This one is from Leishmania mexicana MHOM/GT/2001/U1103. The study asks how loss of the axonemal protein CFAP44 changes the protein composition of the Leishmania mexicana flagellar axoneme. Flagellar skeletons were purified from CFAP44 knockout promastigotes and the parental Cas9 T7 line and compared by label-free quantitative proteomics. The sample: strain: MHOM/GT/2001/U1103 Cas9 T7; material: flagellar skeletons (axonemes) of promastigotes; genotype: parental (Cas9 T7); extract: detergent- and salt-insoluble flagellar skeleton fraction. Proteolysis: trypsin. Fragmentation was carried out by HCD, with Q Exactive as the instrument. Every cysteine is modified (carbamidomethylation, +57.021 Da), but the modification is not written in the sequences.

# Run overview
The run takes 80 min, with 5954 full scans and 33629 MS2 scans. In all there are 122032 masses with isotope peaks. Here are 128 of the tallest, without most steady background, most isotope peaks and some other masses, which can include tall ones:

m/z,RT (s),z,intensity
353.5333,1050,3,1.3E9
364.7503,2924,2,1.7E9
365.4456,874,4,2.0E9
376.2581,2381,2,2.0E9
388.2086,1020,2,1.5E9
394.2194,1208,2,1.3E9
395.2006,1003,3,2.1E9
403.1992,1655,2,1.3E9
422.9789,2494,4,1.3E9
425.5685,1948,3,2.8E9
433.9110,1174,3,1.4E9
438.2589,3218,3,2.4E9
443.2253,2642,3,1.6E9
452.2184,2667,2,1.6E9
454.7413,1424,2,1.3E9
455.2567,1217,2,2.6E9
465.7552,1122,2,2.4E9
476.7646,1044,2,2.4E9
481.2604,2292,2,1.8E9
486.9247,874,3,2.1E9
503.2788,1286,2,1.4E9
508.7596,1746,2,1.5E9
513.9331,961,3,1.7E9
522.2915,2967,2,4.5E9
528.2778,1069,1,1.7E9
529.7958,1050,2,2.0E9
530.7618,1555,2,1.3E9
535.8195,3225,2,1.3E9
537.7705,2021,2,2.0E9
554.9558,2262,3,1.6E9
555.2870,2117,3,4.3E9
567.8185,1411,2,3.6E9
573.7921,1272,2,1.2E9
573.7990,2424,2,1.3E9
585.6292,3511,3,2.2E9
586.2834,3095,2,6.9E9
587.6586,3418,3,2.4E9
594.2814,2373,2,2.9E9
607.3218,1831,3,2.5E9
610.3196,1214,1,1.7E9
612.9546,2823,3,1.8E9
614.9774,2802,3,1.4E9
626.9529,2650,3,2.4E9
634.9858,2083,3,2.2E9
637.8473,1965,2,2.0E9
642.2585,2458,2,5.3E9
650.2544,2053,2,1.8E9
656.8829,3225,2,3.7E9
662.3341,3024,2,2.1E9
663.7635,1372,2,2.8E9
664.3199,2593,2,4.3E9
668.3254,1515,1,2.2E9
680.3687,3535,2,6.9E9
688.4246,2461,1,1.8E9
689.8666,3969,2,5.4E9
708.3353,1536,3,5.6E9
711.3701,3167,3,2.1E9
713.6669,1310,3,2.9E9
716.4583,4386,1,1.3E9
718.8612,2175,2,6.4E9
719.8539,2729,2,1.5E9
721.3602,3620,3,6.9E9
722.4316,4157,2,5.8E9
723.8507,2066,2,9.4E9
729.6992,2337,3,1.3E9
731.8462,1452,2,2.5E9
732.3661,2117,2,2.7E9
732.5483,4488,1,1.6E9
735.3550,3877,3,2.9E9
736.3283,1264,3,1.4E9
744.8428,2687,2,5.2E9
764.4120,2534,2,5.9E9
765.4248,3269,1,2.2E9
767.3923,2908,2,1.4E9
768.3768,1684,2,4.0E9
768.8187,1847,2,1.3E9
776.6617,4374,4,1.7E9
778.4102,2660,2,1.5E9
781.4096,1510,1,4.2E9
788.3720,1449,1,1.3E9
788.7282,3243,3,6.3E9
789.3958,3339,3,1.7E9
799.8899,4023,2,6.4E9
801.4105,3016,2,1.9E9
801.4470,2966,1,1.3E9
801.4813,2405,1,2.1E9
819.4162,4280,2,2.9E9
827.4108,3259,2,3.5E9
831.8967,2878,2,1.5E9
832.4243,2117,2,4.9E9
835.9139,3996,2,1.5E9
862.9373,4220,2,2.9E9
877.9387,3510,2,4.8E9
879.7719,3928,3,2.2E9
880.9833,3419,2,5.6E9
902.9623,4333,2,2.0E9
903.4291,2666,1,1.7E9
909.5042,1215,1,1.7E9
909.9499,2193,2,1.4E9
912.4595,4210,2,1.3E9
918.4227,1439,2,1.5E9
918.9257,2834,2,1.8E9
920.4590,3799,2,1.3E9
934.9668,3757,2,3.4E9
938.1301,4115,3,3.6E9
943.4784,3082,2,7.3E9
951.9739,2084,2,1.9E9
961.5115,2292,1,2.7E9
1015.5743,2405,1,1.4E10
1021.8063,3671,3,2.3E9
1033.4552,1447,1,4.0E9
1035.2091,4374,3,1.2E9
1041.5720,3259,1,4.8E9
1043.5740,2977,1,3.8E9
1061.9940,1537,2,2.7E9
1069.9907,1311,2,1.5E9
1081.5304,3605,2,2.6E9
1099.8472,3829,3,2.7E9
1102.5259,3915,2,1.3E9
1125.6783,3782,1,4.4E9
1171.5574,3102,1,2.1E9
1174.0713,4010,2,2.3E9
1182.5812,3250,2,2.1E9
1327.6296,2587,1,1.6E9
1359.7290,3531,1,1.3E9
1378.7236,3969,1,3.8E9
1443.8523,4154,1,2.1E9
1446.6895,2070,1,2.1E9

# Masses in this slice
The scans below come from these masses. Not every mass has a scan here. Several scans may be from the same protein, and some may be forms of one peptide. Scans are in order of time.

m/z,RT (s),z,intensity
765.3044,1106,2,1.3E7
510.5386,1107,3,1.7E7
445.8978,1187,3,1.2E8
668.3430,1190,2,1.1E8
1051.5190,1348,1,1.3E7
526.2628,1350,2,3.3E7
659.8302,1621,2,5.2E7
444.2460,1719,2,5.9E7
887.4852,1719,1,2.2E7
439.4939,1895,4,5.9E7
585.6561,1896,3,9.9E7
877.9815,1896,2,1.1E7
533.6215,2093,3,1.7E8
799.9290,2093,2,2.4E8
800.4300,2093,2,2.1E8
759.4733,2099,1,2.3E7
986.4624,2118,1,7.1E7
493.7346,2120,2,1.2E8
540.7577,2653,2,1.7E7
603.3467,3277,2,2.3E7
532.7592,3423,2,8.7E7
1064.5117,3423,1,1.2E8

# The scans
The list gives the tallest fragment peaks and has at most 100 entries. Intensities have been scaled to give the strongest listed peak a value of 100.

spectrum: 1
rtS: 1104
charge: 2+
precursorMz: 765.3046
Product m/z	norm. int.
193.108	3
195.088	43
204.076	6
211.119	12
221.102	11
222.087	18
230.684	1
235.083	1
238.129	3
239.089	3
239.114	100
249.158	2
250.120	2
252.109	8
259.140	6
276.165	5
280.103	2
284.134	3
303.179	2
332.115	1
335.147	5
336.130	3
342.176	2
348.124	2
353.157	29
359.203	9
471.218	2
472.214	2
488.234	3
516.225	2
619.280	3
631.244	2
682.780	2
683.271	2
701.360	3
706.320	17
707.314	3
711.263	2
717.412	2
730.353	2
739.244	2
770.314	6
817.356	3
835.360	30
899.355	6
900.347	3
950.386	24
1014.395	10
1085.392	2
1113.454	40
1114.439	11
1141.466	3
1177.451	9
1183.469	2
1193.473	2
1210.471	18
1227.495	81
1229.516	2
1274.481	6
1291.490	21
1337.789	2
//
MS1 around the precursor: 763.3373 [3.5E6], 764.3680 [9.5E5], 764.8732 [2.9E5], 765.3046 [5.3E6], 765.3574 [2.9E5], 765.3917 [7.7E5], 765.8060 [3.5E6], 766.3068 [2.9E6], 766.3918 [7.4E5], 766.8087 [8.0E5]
Explained peaks:
  276.165 y2 +TR
  770.314 y6
  899.355 y7 +E
  1014.395 y8 +D
  1177.451 y9 +Y
  1291.490 y10 +N
  239.114 b2 +TH
  353.157 b3 +N
  516.225 b4 +Y
  631.244 b5 +D
  259.140 y2-NH3
  706.320 y6-CH4SO
  835.360 y7-CH4SO
  950.386 y8-CH4SO
  1113.454 y9-CH4SO
  1227.495 y10-CH4SO
  1274.481 y10-NH3
  221.102 b2-H2O
  335.147 b3-H2O
  336.130 b3-NH3
  211.119 a2
Putative peptide: THNYDESM(ox)EMTR, 0.65; THNYDESMEM(ox)TR, 0.35
The doubt is over which residue is modified.
Source protein: Trichohyalin-plectin-homology domain-containing protein (LMXM_36_4910, E9ATS5)

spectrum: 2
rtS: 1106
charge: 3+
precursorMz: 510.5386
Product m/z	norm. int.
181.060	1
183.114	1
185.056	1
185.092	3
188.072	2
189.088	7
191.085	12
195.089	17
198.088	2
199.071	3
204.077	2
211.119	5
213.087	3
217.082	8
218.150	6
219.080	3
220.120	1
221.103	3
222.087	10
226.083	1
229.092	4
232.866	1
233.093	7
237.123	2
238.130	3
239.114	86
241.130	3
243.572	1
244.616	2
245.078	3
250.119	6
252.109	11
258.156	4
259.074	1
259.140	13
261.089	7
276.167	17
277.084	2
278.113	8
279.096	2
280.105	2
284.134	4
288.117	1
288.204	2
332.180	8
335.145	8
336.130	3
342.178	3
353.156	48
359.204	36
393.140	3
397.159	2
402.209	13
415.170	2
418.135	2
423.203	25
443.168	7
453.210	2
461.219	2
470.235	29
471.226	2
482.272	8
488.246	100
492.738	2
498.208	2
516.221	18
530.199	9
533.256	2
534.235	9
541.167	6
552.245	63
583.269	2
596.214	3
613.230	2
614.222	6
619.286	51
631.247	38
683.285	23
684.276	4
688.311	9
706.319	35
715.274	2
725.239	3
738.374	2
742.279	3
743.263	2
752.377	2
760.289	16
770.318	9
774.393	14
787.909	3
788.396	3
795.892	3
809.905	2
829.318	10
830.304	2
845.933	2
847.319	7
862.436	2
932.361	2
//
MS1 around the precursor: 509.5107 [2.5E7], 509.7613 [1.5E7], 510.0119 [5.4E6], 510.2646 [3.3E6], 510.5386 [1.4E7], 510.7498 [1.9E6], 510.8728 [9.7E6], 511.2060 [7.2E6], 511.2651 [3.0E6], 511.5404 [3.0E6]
Explained peaks:
  276.167 y2 +TR
  423.203 y3 +M(ox)
  552.245 y4 +E
  683.285 y5 +M
  770.318 y6 +S
  239.114 b2 +TH
  353.156 b3 +N
  516.221 b4 +Y
  631.247 b5 +D
  760.289 b6 +E
  847.319 b7 +S
  258.156 y2-H2O
  259.140 y2-NH3
  359.204 y3-CH4SO
  488.246 y4-CH4SO
  534.235 y4-H2O
  619.286 y5-CH4SO
  706.319 y6-CH4SO
  221.103 b2-H2O
  335.145 b3-H2O
  336.130 b3-NH3
  498.208 b4-H2O
  614.222 b5-NH3
  742.279 b6-H2O
  743.263 b6-NH3
  829.318 b7-H2O
  211.119 a2
  189.088 internal-ES-CO
  191.085 internal-SM-CO
  199.071 internal-ES-H2O
  217.082 internal-ES
  219.080 internal-SM
  233.093 internal-ME-CO
  245.078 internal-DE
  250.119 internal-NY-CO
  252.109 internal-HN
  259.074 internal-EM(ox)-H2O
  261.089 internal-ME
  277.084 internal-EM(ox)
  278.113 internal-NY
  279.096 internal-YD
  393.140 internal-NYD
  415.170 internal-HNY
  530.199 internal-HNYD
Putative peptide: THNYDESMEM(ox)TR, 0.99
Source protein: Trichohyalin-plectin-homology domain-containing protein (LMXM_36_4910, E9ATS5)

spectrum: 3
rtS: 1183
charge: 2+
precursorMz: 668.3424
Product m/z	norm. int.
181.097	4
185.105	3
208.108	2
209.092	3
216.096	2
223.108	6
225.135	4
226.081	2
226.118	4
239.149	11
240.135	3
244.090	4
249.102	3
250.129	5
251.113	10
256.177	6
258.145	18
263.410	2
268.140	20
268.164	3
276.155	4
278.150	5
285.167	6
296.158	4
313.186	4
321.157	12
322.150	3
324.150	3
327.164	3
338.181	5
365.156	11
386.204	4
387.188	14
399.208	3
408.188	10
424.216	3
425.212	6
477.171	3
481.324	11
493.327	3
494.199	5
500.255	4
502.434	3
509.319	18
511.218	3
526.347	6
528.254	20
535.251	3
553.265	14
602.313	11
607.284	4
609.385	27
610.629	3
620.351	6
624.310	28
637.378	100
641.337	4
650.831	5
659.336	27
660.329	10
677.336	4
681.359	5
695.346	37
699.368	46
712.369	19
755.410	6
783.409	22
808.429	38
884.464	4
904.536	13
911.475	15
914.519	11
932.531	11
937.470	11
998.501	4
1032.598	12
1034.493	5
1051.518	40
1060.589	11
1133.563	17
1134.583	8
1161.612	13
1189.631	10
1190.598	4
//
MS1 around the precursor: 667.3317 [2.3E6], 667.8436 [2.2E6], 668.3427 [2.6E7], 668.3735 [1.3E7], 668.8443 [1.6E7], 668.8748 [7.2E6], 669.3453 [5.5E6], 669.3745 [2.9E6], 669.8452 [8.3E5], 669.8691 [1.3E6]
Explained peaks:
  338.181 y2 +YR
  425.212 y3 +S
  553.265 y4 +Q
  624.310 y5 +A
  695.346 y6 +A
  808.429 y7 +L
  937.470 y8 +E
  1051.518 y9 +N
  285.167 b2 +QR
  399.208 b3 +N
  528.254 b4 +E
  641.337 b5 +L
  712.369 b6 +A
  783.409 b7 +A
  911.475 b8 +Q
  998.501 b9 +S
  321.157 y2-NH3
  408.188 y3-NH3
  607.284 y5-NH3
  677.336 y6-H2O
  1034.493 y9-NH3
  1190.598 y10-NH3
  268.140 b2-NH3
  511.218 b4-NH3
  500.255 a4
  755.410 a7
  659.336 precursor-H2O++
  216.096 internal-QS
  226.081 internal-NE-H2O
  244.090 internal-NE
Putative peptide: QRNELAAQSYR, 0.99
Source protein: Trichohyalin-plectin-homology domain-containing protein (LMXM_36_4910, E9ATS5)
Probably mixed in: VRGPVQPPTQEK (2+), giving b2 256.177, y2 276.155, b5 509.319, y5 602.313, b6 637.378, y6 699.368, b9 932.531, b10 1060.589, b11 1189.631

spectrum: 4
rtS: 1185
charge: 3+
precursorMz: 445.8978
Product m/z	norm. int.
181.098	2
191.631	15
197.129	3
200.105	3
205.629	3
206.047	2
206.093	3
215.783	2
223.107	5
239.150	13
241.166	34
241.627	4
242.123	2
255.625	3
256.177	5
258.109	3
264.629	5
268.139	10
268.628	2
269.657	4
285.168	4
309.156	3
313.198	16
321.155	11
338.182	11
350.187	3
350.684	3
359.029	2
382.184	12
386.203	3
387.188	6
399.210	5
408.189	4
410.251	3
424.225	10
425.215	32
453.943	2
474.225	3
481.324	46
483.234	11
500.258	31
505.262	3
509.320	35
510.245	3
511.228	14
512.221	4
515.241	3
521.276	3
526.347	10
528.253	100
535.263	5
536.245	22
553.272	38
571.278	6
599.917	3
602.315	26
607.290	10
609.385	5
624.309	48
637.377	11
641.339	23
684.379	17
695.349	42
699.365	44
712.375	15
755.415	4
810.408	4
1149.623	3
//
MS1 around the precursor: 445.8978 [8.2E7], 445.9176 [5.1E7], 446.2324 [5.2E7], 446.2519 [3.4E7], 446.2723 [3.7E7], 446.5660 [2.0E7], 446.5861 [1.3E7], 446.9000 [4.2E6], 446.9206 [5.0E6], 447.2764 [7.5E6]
Same neutral mass as scan 3, in a different charge state and at about the same time. Shared peaks include that scan's b4, b5, b6, y2, y3, y4, y5 and y6.
Explained peaks:
  338.182 y2 +YR
  425.215 y3 +S
  553.272 y4 +Q
  624.309 y5 +A
  695.349 y6 +A
  285.168 b2 +QR
  399.210 b3 +N
  528.253 b4 +E
  264.629 b4++
  641.339 b5 +L
  712.375 b6 +A
  321.155 y2-NH3
  408.189 y3-NH3
  535.263 y4-H2O
  536.245 y4-NH3
  268.628 y4-NH3++
  607.290 y5-NH3
  268.139 b2-NH3
  382.184 b3-NH3
  510.245 b4-H2O
  511.228 b4-NH3
  255.625 b4-H2O++
  500.258 a4
  684.379 a6
  200.105 internal-AQ
Putative peptide: QRNELAAQSYR, 0.99
Source protein: Trichohyalin-plectin-homology domain-containing protein (LMXM_36_4910, E9ATS5)
Probably mixed in: VRGPVQPPTQEK (3+), giving b2 256.177, b3 313.198, b4 410.251, y4 505.262, b5 509.320, y5 602.315, b6 637.377, y6 699.365

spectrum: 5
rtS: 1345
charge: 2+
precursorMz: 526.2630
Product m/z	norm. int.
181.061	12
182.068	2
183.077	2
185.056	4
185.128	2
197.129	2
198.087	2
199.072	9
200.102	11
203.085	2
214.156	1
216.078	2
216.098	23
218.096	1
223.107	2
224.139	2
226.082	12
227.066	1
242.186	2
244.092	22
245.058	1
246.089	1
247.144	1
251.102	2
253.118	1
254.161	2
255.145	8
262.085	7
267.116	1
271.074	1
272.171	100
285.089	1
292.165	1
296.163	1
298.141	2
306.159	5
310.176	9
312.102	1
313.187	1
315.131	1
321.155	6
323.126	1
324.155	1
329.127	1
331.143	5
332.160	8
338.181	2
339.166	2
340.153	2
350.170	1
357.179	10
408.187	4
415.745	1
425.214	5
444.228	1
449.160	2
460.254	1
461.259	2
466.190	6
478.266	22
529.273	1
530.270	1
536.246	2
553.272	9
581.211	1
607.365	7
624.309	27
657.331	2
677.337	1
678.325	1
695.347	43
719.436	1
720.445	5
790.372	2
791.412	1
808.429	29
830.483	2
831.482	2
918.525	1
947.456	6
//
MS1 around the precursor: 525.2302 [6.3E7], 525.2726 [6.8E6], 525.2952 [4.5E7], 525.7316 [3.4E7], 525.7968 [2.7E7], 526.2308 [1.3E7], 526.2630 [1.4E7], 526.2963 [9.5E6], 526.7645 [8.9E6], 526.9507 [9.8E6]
Relative to scan 3, this peptide measures about 284.16 Da lighter. The peaks in common include scan 3's y2, y3, y4, y5, y6 and y7. Shifted by that mass: scan 3's b4 to 244.092 (b2 here), b5 to 357.179 (b3 here).
Explained peaks:
  338.181 y2 +YR
  425.214 y3 +S
  553.272 y4 +Q
  624.309 y5 +A
  695.347 y6 +A
  808.429 y7 +L
  244.092 b2 +NE
  357.179 b3 +L
  321.155 y2-NH3
  408.187 y3-NH3
  536.246 y4-NH3
  677.337 y6-H2O
  678.325 y6-NH3
  226.082 b2-H2O
  227.066 b2-NH3
  339.166 b3-H2O
  340.153 b3-NH3
  216.098 a2
  185.128 internal-LA
  200.102 internal-AQ
  223.107 internal-SY-CO
  251.102 internal-SY
Putative peptide: NELAAQSYR, 0.99
Source protein: Trichohyalin-plectin-homology domain-containing protein (LMXM_36_4910, E9ATS5)

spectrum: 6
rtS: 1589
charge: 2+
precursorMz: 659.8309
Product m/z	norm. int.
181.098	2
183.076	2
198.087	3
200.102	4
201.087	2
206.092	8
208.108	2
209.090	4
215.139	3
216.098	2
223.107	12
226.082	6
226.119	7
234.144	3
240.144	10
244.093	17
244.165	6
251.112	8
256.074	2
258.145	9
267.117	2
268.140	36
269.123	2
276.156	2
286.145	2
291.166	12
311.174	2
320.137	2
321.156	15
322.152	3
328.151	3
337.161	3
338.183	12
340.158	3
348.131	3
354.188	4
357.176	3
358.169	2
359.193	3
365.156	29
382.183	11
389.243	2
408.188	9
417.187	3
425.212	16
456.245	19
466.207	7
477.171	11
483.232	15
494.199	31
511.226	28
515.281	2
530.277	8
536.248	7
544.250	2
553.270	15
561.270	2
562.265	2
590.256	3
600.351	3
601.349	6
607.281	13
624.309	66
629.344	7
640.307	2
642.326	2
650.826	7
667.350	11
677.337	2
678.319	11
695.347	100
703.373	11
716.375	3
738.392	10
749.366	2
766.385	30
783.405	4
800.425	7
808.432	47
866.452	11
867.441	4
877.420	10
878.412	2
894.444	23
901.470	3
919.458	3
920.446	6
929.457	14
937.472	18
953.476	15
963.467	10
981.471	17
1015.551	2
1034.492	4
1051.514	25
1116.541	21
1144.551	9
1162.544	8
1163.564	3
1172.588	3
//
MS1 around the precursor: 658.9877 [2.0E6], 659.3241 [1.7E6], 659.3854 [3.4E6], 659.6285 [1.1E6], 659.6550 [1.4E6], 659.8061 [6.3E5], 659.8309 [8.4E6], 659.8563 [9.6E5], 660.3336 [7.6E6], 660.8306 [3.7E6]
Compared with scan 3, this peptide measures about 17.02 Da lighter. Recurring here: that scan's y2, y3, y4, y7, y8 and y9. Moved by the same mass: scan 3's b2 to 268.140, b3 to 382.183, b4 to 511.226, b5 to 624.309, b6 to 695.347.
Explained peaks:
  338.183 y2 +YR
  425.212 y3 +S
  553.270 y4 +Q
  808.432 y7 +LAA
  937.472 y8 +E
  1051.514 y9 +N
  268.140 b2 +(pyro)-QR
  382.183 b3 +N
  511.226 b4 +E
  624.309 b5 +L
  695.347 b6 +A
  766.385 b7 +A
  894.444 b8 +Q
  981.471 b9 +S
  321.156 y2-NH3
  408.188 y3-NH3
  536.248 y4-NH3
  919.458 y8-H2O
  920.446 y8-NH3
  1034.492 y9-NH3
  251.112 b2-NH3
  365.156 b3-NH3
  494.199 b4-NH3
  607.281 b5-NH3
  677.337 b6-H2O
  678.319 b6-NH3
  877.420 b8-NH3
  963.467 b9-H2O
  240.144 a2
  354.188 a3
  483.232 a4
  667.350 a6
  738.392 a7
  866.452 a8
  953.476 a9
  650.826 precursor-H2O++
  198.087 internal-QS-H2O
  200.102 internal-AQ
  216.098 internal-QS
  226.082 internal-NE-H2O
  244.093 internal-NE
  357.176 internal-NEL
  358.169 internal-AAQS
Putative peptide: (pyro)-QRNELAAQSYR, 0.99
Source protein: Trichohyalin-plectin-homology domain-containing protein (LMXM_36_4910, E9ATS5)

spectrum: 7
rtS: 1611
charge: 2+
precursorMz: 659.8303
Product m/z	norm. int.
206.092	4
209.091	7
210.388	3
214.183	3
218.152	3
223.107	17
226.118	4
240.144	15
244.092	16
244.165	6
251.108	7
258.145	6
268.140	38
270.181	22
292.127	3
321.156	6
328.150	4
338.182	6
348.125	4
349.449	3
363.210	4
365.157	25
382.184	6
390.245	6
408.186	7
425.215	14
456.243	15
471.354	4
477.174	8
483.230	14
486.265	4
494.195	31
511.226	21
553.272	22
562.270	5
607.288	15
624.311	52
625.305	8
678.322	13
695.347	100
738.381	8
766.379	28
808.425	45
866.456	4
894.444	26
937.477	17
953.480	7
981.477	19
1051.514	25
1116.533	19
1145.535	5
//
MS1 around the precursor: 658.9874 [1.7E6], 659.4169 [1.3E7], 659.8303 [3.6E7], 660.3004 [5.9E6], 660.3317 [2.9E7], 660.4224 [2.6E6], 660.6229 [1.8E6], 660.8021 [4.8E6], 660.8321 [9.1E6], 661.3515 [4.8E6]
The same precursor as scan 6 and at about the same time. The peaks in common include that scan's b8, b9, y2, y3, y4, y7, y8 and y9.
Explained peaks:
  338.182 y2 +YR
  425.215 y3 +S
  553.272 y4 +Q
  808.425 y7 +LAA
  937.477 y8 +E
  1051.514 y9 +N
  268.140 b2 +(pyro)-QR
  382.184 b3 +N
  511.226 b4 +E
  624.311 b5 +L
  695.347 b6 +A
  766.379 b7 +A
  894.444 b8 +Q
  981.477 b9 +S
  321.156 y2-NH3
  408.186 y3-NH3
  365.157 b3-NH3
  494.195 b4-NH3
  607.288 b5-NH3
  678.322 b6-NH3
  240.144 a2
  483.230 a4
  953.480 a9
  244.092 internal-NE
Putative peptide: (pyro)-QRNELAAQSYR, 0.99
Source protein: Trichohyalin-plectin-homology domain-containing protein (LMXM_36_4910, E9ATS5)

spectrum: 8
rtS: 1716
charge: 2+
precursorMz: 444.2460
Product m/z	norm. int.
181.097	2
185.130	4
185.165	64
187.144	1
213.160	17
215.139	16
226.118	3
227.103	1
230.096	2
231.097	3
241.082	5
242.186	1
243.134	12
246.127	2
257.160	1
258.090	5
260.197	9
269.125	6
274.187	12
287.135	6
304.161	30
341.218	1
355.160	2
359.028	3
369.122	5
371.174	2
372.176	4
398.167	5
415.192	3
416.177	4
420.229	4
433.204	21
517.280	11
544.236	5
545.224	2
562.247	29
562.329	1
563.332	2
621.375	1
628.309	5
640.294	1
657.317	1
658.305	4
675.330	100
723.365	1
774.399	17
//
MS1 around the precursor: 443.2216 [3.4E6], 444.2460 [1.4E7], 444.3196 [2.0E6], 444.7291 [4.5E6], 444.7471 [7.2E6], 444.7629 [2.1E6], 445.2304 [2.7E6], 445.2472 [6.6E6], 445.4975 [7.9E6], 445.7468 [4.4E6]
Explained peaks:
  304.161 y2 +ER
  433.204 y3 +E
  562.247 y4 +E
  675.330 y5 +L
  774.399 y6 +V
  213.160 b2 +LV
  287.135 y2-NH3
  415.192 y3-H2O
  416.177 y3-NH3
  544.236 y4-H2O
  545.224 y4-NH3
  657.317 y5-H2O
  658.305 y5-NH3
  185.165 a2
  215.139 internal-LE-CO
  243.134 internal-LE
  372.176 internal-LEE
Putative peptide: LVLEEER, 0.99
Source protein: Trichohyalin-plectin-homology domain-containing protein (LMXM_36_4910, E9ATS5)

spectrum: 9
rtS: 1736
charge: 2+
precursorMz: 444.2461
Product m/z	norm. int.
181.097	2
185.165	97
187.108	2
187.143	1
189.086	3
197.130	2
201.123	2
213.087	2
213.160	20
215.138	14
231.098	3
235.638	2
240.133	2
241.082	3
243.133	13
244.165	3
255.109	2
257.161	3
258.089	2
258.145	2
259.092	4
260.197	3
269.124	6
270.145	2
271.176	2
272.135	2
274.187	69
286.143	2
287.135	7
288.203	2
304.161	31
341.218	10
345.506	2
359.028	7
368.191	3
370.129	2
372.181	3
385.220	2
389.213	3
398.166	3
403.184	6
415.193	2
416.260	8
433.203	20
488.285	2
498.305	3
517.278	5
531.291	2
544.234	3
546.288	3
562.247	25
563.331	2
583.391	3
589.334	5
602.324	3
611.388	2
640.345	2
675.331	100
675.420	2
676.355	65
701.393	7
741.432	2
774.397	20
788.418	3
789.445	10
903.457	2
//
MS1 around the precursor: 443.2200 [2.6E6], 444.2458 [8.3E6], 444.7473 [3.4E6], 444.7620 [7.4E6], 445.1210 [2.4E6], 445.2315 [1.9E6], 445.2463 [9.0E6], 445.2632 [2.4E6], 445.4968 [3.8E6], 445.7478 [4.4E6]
Same precursor as scan 8 and at about the same time. Shared peaks include scan 8's b2, y2, y3, y4, y5 and y6.
Explained peaks:
  304.161 y2 +ER
  433.203 y3 +E
  562.247 y4 +E
  675.331 y5 +L
  774.397 y6 +V
  213.160 b2 +LV
  287.135 y2-NH3
  415.193 y3-H2O
  544.234 y4-H2O
  185.165 a2
  215.138 internal-LE-CO
  231.098 internal-EE-CO
  241.082 internal-EE-H2O
  243.133 internal-LE
  259.092 internal-EE
Putative peptide: LVLEEER, 0.98
Source protein: Trichohyalin-plectin-homology domain-containing protein (LMXM_36_4910, E9ATS5)
Probably mixed in: VLSTVDVR (2+), giving y2 274.187, y3 389.213, y4 488.285, y5 589.334, y7 789.445

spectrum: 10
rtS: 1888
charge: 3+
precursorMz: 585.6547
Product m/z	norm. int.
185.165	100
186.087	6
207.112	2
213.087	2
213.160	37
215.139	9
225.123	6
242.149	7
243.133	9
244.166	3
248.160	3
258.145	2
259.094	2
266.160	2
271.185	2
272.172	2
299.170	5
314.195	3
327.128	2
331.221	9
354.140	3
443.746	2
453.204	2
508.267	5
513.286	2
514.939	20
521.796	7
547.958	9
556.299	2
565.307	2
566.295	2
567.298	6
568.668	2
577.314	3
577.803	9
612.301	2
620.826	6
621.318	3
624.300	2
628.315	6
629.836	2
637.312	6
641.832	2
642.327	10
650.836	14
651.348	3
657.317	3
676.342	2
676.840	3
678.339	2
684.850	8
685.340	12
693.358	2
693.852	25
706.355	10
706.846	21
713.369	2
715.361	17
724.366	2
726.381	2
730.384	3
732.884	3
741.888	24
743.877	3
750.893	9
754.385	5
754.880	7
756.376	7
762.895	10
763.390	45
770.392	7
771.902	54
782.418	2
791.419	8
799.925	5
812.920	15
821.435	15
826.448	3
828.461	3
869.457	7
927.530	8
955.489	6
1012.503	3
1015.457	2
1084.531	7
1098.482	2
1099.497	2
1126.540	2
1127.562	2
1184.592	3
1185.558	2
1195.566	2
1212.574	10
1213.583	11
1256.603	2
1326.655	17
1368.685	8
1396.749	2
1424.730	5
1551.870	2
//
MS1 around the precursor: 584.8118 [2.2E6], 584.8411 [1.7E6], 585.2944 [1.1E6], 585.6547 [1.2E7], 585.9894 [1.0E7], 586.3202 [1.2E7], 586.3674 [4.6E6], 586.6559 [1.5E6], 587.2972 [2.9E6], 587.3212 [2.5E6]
Explained peaks:
  331.221 y2 +RR
  443.746 y7++
  521.796 y8++ +R
  650.836 y10++ +EE
  715.361 y11++ +E
  771.902 y12++ +L
  514.939 y12+++
  821.435 y13++ +V
  547.958 y13+++
  213.160 b2 +LV
  713.369 b6
  869.457 b7 +R
  1424.730 b12
  314.195 y2-NH3
  513.286 y4-H2O
  628.315 y5-NH3
  756.376 y6-NH3
  577.314 y9-H2O++
  577.803 y9-NH3++
  641.832 y10-H2O++
  642.327 y10-NH3++
  706.355 y11-H2O++
  706.846 y11-NH3++
  762.895 y12-H2O++
  763.390 y12-NH3++
  812.920 y13-NH3++
  782.418 b13-NH3++
  185.165 a2
  1396.749 a12
  186.087 internal-NA
  215.139 internal-LE-CO
  225.123 internal-LE-H2O
  242.149 internal-LQ
  243.133 internal-LE
  259.094 internal-EE
Putative peptide: LVLEEERLQNAERR, 0.99
Source protein: Trichohyalin-plectin-homology domain-containing protein (LMXM_36_4910, E9ATS5)

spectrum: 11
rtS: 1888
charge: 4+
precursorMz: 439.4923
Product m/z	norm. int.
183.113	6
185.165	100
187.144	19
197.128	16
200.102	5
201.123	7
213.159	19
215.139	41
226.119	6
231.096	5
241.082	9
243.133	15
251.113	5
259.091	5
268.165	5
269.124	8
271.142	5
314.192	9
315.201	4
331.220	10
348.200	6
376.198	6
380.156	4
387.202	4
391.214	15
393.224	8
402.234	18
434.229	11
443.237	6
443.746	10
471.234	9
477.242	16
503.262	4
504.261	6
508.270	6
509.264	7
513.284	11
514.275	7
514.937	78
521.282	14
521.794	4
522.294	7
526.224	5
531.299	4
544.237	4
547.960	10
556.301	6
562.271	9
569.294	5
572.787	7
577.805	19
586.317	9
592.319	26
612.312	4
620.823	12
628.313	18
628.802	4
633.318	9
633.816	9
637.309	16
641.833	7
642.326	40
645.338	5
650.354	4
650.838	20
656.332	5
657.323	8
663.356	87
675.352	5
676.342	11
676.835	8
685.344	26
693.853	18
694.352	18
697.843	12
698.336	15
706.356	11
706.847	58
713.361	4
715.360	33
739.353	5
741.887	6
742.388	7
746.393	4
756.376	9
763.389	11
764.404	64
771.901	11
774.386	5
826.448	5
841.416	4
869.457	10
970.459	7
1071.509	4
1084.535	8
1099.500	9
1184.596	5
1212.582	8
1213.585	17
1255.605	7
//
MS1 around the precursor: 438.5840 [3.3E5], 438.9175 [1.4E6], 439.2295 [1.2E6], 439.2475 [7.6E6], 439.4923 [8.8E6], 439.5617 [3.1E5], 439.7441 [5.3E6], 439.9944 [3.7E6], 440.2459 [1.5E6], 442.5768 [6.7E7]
The same neutral mass as scan 10, at another charge and at about the same time. Shared peaks include scan 10's y2, y7++, y8++, y10++, y11++, y12++, y12+++ and y13+++.
Explained peaks:
  331.220 y2 +RR
  531.299 y4 +AE
  645.338 y5 +N
  387.202 y6++ +Q
  443.746 y7++ +L
  521.794 y8++ +R
  348.200 y8+++
  586.317 y9++ +E
  391.214 y9+++
  650.838 y10++ +E
  434.229 y10+++
  715.360 y11++ +E
  477.242 y11+++
  771.901 y12++ +L
  514.937 y12+++
  547.960 y13+++ +V
  213.159 b2 +LV
  314.192 y2-NH3
  443.237 y3-NH3
  513.284 y4-H2O
  514.275 y4-NH3
  628.313 y5-NH3
  756.376 y6-NH3
  577.805 y9-NH3++
  641.833 y10-H2O++
  642.326 y10-NH3++
  706.356 y11-H2O++
  706.847 y11-NH3++
  763.389 y12-NH3++
  185.165 a2
  231.096 internal-EE-CO
  241.082 internal-EE-H2O
  243.133 internal-LE
  259.091 internal-EE
  544.237 internal-EEER
Putative peptide: LVLEEERLQNAERR, 0.99
Source protein: Trichohyalin-plectin-homology domain-containing protein (LMXM_36_4910, E9ATS5)
Probably mixed in: ITAAQFAR (2+), giving b2 215.139, y3 393.224, y4 521.282, y5 592.319, y6 663.356, y7 764.404

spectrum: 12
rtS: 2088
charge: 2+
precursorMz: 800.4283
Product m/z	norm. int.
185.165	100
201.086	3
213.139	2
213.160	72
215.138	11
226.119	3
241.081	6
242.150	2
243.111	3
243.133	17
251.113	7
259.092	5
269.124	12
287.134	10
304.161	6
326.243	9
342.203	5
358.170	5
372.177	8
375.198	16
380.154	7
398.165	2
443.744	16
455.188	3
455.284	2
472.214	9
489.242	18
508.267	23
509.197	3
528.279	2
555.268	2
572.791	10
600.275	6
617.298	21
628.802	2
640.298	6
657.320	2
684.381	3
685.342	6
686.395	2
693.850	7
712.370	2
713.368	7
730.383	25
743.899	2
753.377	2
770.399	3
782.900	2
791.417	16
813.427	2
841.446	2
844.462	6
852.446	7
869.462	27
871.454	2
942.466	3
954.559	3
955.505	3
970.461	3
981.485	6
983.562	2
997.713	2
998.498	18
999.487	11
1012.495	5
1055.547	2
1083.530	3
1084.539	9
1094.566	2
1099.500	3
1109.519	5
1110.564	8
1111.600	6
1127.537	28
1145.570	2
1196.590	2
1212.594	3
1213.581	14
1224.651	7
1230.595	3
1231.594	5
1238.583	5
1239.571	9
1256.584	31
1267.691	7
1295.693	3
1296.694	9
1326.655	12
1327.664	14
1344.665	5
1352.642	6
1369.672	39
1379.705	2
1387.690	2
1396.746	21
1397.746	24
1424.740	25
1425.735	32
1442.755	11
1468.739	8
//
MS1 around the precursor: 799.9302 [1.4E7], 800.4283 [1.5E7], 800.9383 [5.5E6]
Explained peaks:
  304.161 y2 +ER
  375.198 y3 +A
  489.242 y4 +N
  617.298 y5 +Q
  730.383 y6 +L
  443.744 y7++ +R
  508.267 y8++ +E
  572.791 y9++ +E
  693.850 y11++ +LE
  213.160 b2 +LV
  326.243 b3 +L
  455.284 b4 +E
  713.368 b6 +EE
  869.462 b7 +R
  1224.651 b10 +LQN
  1295.693 b11 +A
  1424.740 b12 +E
  287.134 y2-NH3
  358.170 y3-NH3
  472.214 y4-NH3
  600.275 y5-NH3
  712.370 y6-H2O
  998.498 y8-NH3
  1127.537 y9-NH3
  1256.584 y10-NH3
  628.802 y10-NH3++
  1369.672 y11-NH3
  685.342 y11-NH3++
  1468.739 y12-NH3
  852.446 b7-NH3
  185.165 a2
  1267.691 a11
  1396.746 a12
  791.417 precursor-NH3++
  201.086 internal-AE
  215.138 internal-LE-CO
  241.081 internal-EE-H2O
  242.150 internal-LQ
  243.111 internal-QN
  243.133 internal-LE
  259.092 internal-EE
  342.203 internal-VLE
  372.177 internal-LEE
  528.279 internal-EERL
  1296.694 b11 isotope
  1397.746 a12 isotope
  1425.735 b12 isotope
Putative peptide: LVLEEERLQNAER selected as M+1, 0.99
Source protein: Trichohyalin-plectin-homology domain-containing protein (LMXM_36_4910, E9ATS5)

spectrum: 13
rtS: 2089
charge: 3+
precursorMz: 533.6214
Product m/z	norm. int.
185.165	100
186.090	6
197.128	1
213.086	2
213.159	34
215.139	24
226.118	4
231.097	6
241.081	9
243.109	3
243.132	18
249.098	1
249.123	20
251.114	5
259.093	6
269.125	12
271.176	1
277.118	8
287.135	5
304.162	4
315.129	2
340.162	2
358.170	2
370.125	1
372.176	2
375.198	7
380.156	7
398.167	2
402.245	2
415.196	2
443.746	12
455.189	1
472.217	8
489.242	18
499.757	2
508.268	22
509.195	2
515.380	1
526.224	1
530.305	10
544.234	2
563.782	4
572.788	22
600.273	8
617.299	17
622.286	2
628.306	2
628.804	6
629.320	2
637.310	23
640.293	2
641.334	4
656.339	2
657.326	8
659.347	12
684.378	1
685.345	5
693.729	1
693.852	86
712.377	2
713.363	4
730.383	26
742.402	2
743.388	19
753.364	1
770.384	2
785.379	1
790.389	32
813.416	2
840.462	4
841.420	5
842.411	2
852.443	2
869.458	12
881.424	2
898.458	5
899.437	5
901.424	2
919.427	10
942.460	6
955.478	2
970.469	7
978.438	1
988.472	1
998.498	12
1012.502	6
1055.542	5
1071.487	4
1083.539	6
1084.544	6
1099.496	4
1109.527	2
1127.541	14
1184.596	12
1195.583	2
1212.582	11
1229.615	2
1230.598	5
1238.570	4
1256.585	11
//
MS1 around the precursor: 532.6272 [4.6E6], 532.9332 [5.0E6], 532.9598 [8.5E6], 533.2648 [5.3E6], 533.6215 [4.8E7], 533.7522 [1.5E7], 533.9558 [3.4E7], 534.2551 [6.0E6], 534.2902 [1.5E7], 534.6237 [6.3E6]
Relative to scan 11, the neutral mass is about 156.10 Da lighter. The peaks in common include that scan's b2. Shifted by that mass, divided by the ion's charge: scan 11's y4 to 375.198 (y3 here), y5 to 489.242 (y4 here), y8++ to 443.746 (y7++ here), y9++ to 508.268 (y8++ here), y10++ to 572.788 (y9++ here).
Explained peaks:
  304.162 y2 +ER
  375.198 y3 +A
  489.242 y4 +N
  617.299 y5 +Q
  730.383 y6 +L
  443.746 y7++ +R
  508.268 y8++ +E
  572.788 y9++ +E
  637.310 y10++ +E
  693.852 y11++ +L
  743.388 y12++ +V
  213.159 b2 +LV
  287.135 y2-NH3
  358.170 y3-NH3
  472.217 y4-NH3
  600.273 y5-NH3
  712.377 y6-H2O
  998.498 y8-NH3
  499.757 y8-NH3++
  1127.541 y9-NH3
  563.782 y9-H2O++
  1256.585 y10-NH3
  628.306 y10-H2O++
  685.345 y11-NH3++
  852.443 b7-NH3
  185.165 a2
  215.139 internal-LE-CO
  231.097 internal-EE-CO
  241.081 internal-EE-H2O
  243.109 internal-QN
  243.132 internal-LE
  259.093 internal-EE
  315.129 internal-NAE
  372.176 internal-LEE
  415.196 internal-EER
  544.234 internal-EEER
Putative peptide: LVLEEERLQNAER, 0.99
Source protein: Trichohyalin-plectin-homology domain-containing protein (LMXM_36_4910, E9ATS5)
Probably mixed in: FEMEQNLR (2+), giving b2 277.118, y3 402.245, y4 530.305, y5 659.347, y6 790.389, y7 919.427

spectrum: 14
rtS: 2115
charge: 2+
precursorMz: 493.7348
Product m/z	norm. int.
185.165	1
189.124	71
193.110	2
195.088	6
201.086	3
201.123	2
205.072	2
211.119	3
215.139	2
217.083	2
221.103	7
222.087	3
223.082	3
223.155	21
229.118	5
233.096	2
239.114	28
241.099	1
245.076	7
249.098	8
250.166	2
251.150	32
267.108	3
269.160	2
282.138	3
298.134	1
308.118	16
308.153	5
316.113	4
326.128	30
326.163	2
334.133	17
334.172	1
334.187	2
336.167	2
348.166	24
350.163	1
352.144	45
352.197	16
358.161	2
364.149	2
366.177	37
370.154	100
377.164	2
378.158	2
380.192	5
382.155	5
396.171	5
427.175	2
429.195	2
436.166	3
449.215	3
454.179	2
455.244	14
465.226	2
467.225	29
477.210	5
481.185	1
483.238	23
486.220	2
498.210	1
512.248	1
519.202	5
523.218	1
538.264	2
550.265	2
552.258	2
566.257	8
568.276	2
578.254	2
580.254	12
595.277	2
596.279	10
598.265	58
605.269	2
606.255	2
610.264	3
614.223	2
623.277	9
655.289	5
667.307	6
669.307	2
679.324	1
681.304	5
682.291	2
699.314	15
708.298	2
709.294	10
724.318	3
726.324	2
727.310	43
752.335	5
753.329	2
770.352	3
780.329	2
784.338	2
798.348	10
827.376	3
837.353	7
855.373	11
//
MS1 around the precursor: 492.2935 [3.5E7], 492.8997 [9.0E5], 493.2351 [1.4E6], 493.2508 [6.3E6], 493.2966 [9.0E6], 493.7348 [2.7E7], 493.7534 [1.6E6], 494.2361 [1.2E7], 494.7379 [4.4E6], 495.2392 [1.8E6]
Explained peaks:
  189.124 y2 +GI
  233.096 b2 +MT
  370.154 b3 +H
  483.238 b4 +L
  598.265 b5 +D
  727.310 b6 +E
  798.348 b7 +A
  855.373 b8 +G
  486.220 y5-H2O
  352.144 b3-H2O
  465.226 b4-H2O
  580.254 b5-H2O
  709.294 b6-H2O
  780.329 b7-H2O
  837.353 b8-H2O
  455.244 a4
  699.314 a6
  770.352 a7
  827.376 a8
  201.086 internal-EA
  201.123 internal-LD-CO
  211.119 internal-TH-CO
  217.083 internal-DE-CO
  221.103 internal-TH-H2O
  223.155 internal-HL-CO
  229.118 internal-LD
  239.114 internal-TH
  245.076 internal-DE
  251.150 internal-HL
  316.113 internal-DEA
  334.187 internal-THL-H2O
  352.197 internal-THL
  358.161 internal-LDE
  366.177 internal-HLD
  429.195 internal-LDEA
  467.225 internal-THLD
Putative peptide: MTHLDEAGI, 0.99
Source protein: Trichohyalin-plectin-homology domain-containing protein (LMXM_36_4910, E9ATS5)

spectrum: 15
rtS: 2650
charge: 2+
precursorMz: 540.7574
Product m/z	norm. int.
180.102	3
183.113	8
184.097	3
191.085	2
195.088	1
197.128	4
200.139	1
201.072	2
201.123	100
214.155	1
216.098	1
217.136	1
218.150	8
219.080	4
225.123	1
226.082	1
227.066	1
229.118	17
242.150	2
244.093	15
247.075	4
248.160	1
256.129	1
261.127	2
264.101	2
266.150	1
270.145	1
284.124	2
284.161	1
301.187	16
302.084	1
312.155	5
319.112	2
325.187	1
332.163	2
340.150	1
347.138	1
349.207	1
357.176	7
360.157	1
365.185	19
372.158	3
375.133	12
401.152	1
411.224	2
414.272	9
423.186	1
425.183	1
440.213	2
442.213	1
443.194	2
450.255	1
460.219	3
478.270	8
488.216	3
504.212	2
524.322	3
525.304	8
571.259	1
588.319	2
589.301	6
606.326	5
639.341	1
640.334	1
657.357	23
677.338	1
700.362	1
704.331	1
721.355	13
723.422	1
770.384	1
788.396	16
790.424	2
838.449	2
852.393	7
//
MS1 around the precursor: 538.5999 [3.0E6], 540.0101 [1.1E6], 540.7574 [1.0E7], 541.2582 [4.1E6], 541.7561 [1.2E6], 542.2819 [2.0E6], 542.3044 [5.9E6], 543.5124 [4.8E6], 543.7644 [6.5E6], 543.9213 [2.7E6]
Explained peaks:
  218.150 y2 +AK
  365.185 y3 +M(ox)
  478.270 y4 +I
  606.326 y5 +Q
  721.355 y6 +D
  852.393 y7 +M
  229.118 b2 +DL
  360.157 b3 +M
  200.139 y2-H2O
  301.187 y3-CH4SO
  414.272 y4-CH4SO
  589.301 y5-NH3
  657.357 y6-CH4SO
  704.331 y6-NH3
  788.396 y7-CH4SO
  201.123 a2
  332.163 a3
  191.085 internal-M(ox)A-CO
  214.155 internal-QI-CO
  216.098 internal-DQ-CO
  219.080 internal-M(ox)A
  242.150 internal-QI
  244.093 internal-DQ
  247.075 internal-MD
  261.127 internal-IM(ox)
  357.176 internal-DQI
  375.133 internal-MDQ
  460.219 internal-QIM(ox)A
  488.216 internal-LMDQ
  504.212 internal-DQIM(ox)
Putative peptide: DLMDQIM(ox)AK, 0.99
Source protein: Trichohyalin-plectin-homology domain-containing protein (LMXM_36_4910, E9ATS5)

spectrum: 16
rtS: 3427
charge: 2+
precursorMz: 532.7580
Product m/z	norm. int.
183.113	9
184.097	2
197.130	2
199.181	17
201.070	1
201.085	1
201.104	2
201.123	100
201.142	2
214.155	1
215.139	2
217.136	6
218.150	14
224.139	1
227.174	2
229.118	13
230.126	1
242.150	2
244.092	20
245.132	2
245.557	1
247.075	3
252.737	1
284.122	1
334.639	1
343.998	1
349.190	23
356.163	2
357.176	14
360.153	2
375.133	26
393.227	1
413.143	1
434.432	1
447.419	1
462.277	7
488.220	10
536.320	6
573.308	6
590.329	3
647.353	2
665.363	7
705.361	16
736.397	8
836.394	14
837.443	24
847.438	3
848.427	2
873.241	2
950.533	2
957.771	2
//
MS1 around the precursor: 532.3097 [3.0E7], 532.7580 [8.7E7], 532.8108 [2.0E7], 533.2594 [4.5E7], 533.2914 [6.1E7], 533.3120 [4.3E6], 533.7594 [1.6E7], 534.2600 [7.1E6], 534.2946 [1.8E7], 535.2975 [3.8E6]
Against scan 15, this peptide measures about 16.00 Da lighter. The peaks in common include that scan's b2, b3 and y2. Shifted by that mass: scan 15's y3 to 349.190, y4 to 462.277, y5 to 590.329, y6 to 705.361, y7 to 836.394.
Explained peaks:
  218.150 y2 +AK
  349.190 y3 +M
  462.277 y4 +I
  590.329 y5 +Q
  705.361 y6 +D
  836.394 y7 +M
  229.118 b2 +DL
  360.153 b3 +M
  573.308 y5-NH3
  201.123 a2
  214.155 internal-QI-CO
  217.136 internal-LM-CO
  242.150 internal-QI
  244.092 internal-DQ
  245.132 internal-LM
  247.075 internal-MD
  357.176 internal-DQI
  375.133 internal-MDQ
  488.220 internal-LMDQ
Putative peptide: DLMDQIMAK, 0.99
Source protein: Trichohyalin-plectin-homology domain-containing protein (LMXM_36_4910, E9ATS5)

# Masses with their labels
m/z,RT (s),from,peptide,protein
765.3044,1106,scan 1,THNYDESM(ox)EMTR (site uncertain),Trichohyalin-plectin-homology domain-containing protein (E9ATS5)
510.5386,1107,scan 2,THNYDESMEM(ox)TR,Trichohyalin-plectin-homology domain-containing protein (E9ATS5)
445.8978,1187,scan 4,QRNELAAQSYR,Trichohyalin-plectin-homology domain-containing protein (E9ATS5)
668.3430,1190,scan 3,QRNELAAQSYR,Trichohyalin-plectin-homology domain-containing protein (E9ATS5)
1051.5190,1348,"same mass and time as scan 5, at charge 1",NELAAQSYR,Trichohyalin-plectin-homology domain-containing protein (E9ATS5)
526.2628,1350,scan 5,NELAAQSYR,Trichohyalin-plectin-homology domain-containing protein (E9ATS5)
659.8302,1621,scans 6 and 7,(pyro)-QRNELAAQSYR,Trichohyalin-plectin-homology domain-containing protein (E9ATS5)
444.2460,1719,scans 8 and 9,LVLEEER,Trichohyalin-plectin-homology domain-containing protein (E9ATS5)
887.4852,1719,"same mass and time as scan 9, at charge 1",LVLEEER,Trichohyalin-plectin-homology domain-containing protein (E9ATS5)
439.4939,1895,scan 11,LVLEEERLQNAERR,Trichohyalin-plectin-homology domain-containing protein (E9ATS5)
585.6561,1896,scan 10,LVLEEERLQNAERR,Trichohyalin-plectin-homology domain-containing protein (E9ATS5)
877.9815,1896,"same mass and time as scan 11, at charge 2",LVLEEERLQNAERR,Trichohyalin-plectin-homology domain-containing protein (E9ATS5)
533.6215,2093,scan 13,LVLEEERLQNAER,Trichohyalin-plectin-homology domain-containing protein (E9ATS5)
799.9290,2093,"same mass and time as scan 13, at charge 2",LVLEEERLQNAER,Trichohyalin-plectin-homology domain-containing protein (E9ATS5)
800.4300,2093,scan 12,LVLEEERLQNAER selected as M+1,Trichohyalin-plectin-homology domain-containing protein (E9ATS5)
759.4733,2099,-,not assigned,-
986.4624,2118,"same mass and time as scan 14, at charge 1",MTHLDEAGI,Trichohyalin-plectin-homology domain-containing protein (E9ATS5)
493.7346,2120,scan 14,MTHLDEAGI,Trichohyalin-plectin-homology domain-containing protein (E9ATS5)
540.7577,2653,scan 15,DLMDQIM(ox)AK,Trichohyalin-plectin-homology domain-containing protein (E9ATS5)
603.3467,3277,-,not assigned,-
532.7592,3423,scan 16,DLMDQIMAK,Trichohyalin-plectin-homology domain-containing protein (E9ATS5)
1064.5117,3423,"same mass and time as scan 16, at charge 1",DLMDQIMAK,Trichohyalin-plectin-homology domain-containing protein (E9ATS5)

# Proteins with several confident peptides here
- Scans 1, 2, 3, 4, 5, 6, 7, 8, 9, 10, 11, 12, 13, 14, 15 and 16: 8 peptides of Trichohyalin-plectin-homology domain-containing protein (LMXM_36_4910, E9ATS5). These scans cover residues 297-333, 339-347 and 352-360 of its 360 residues.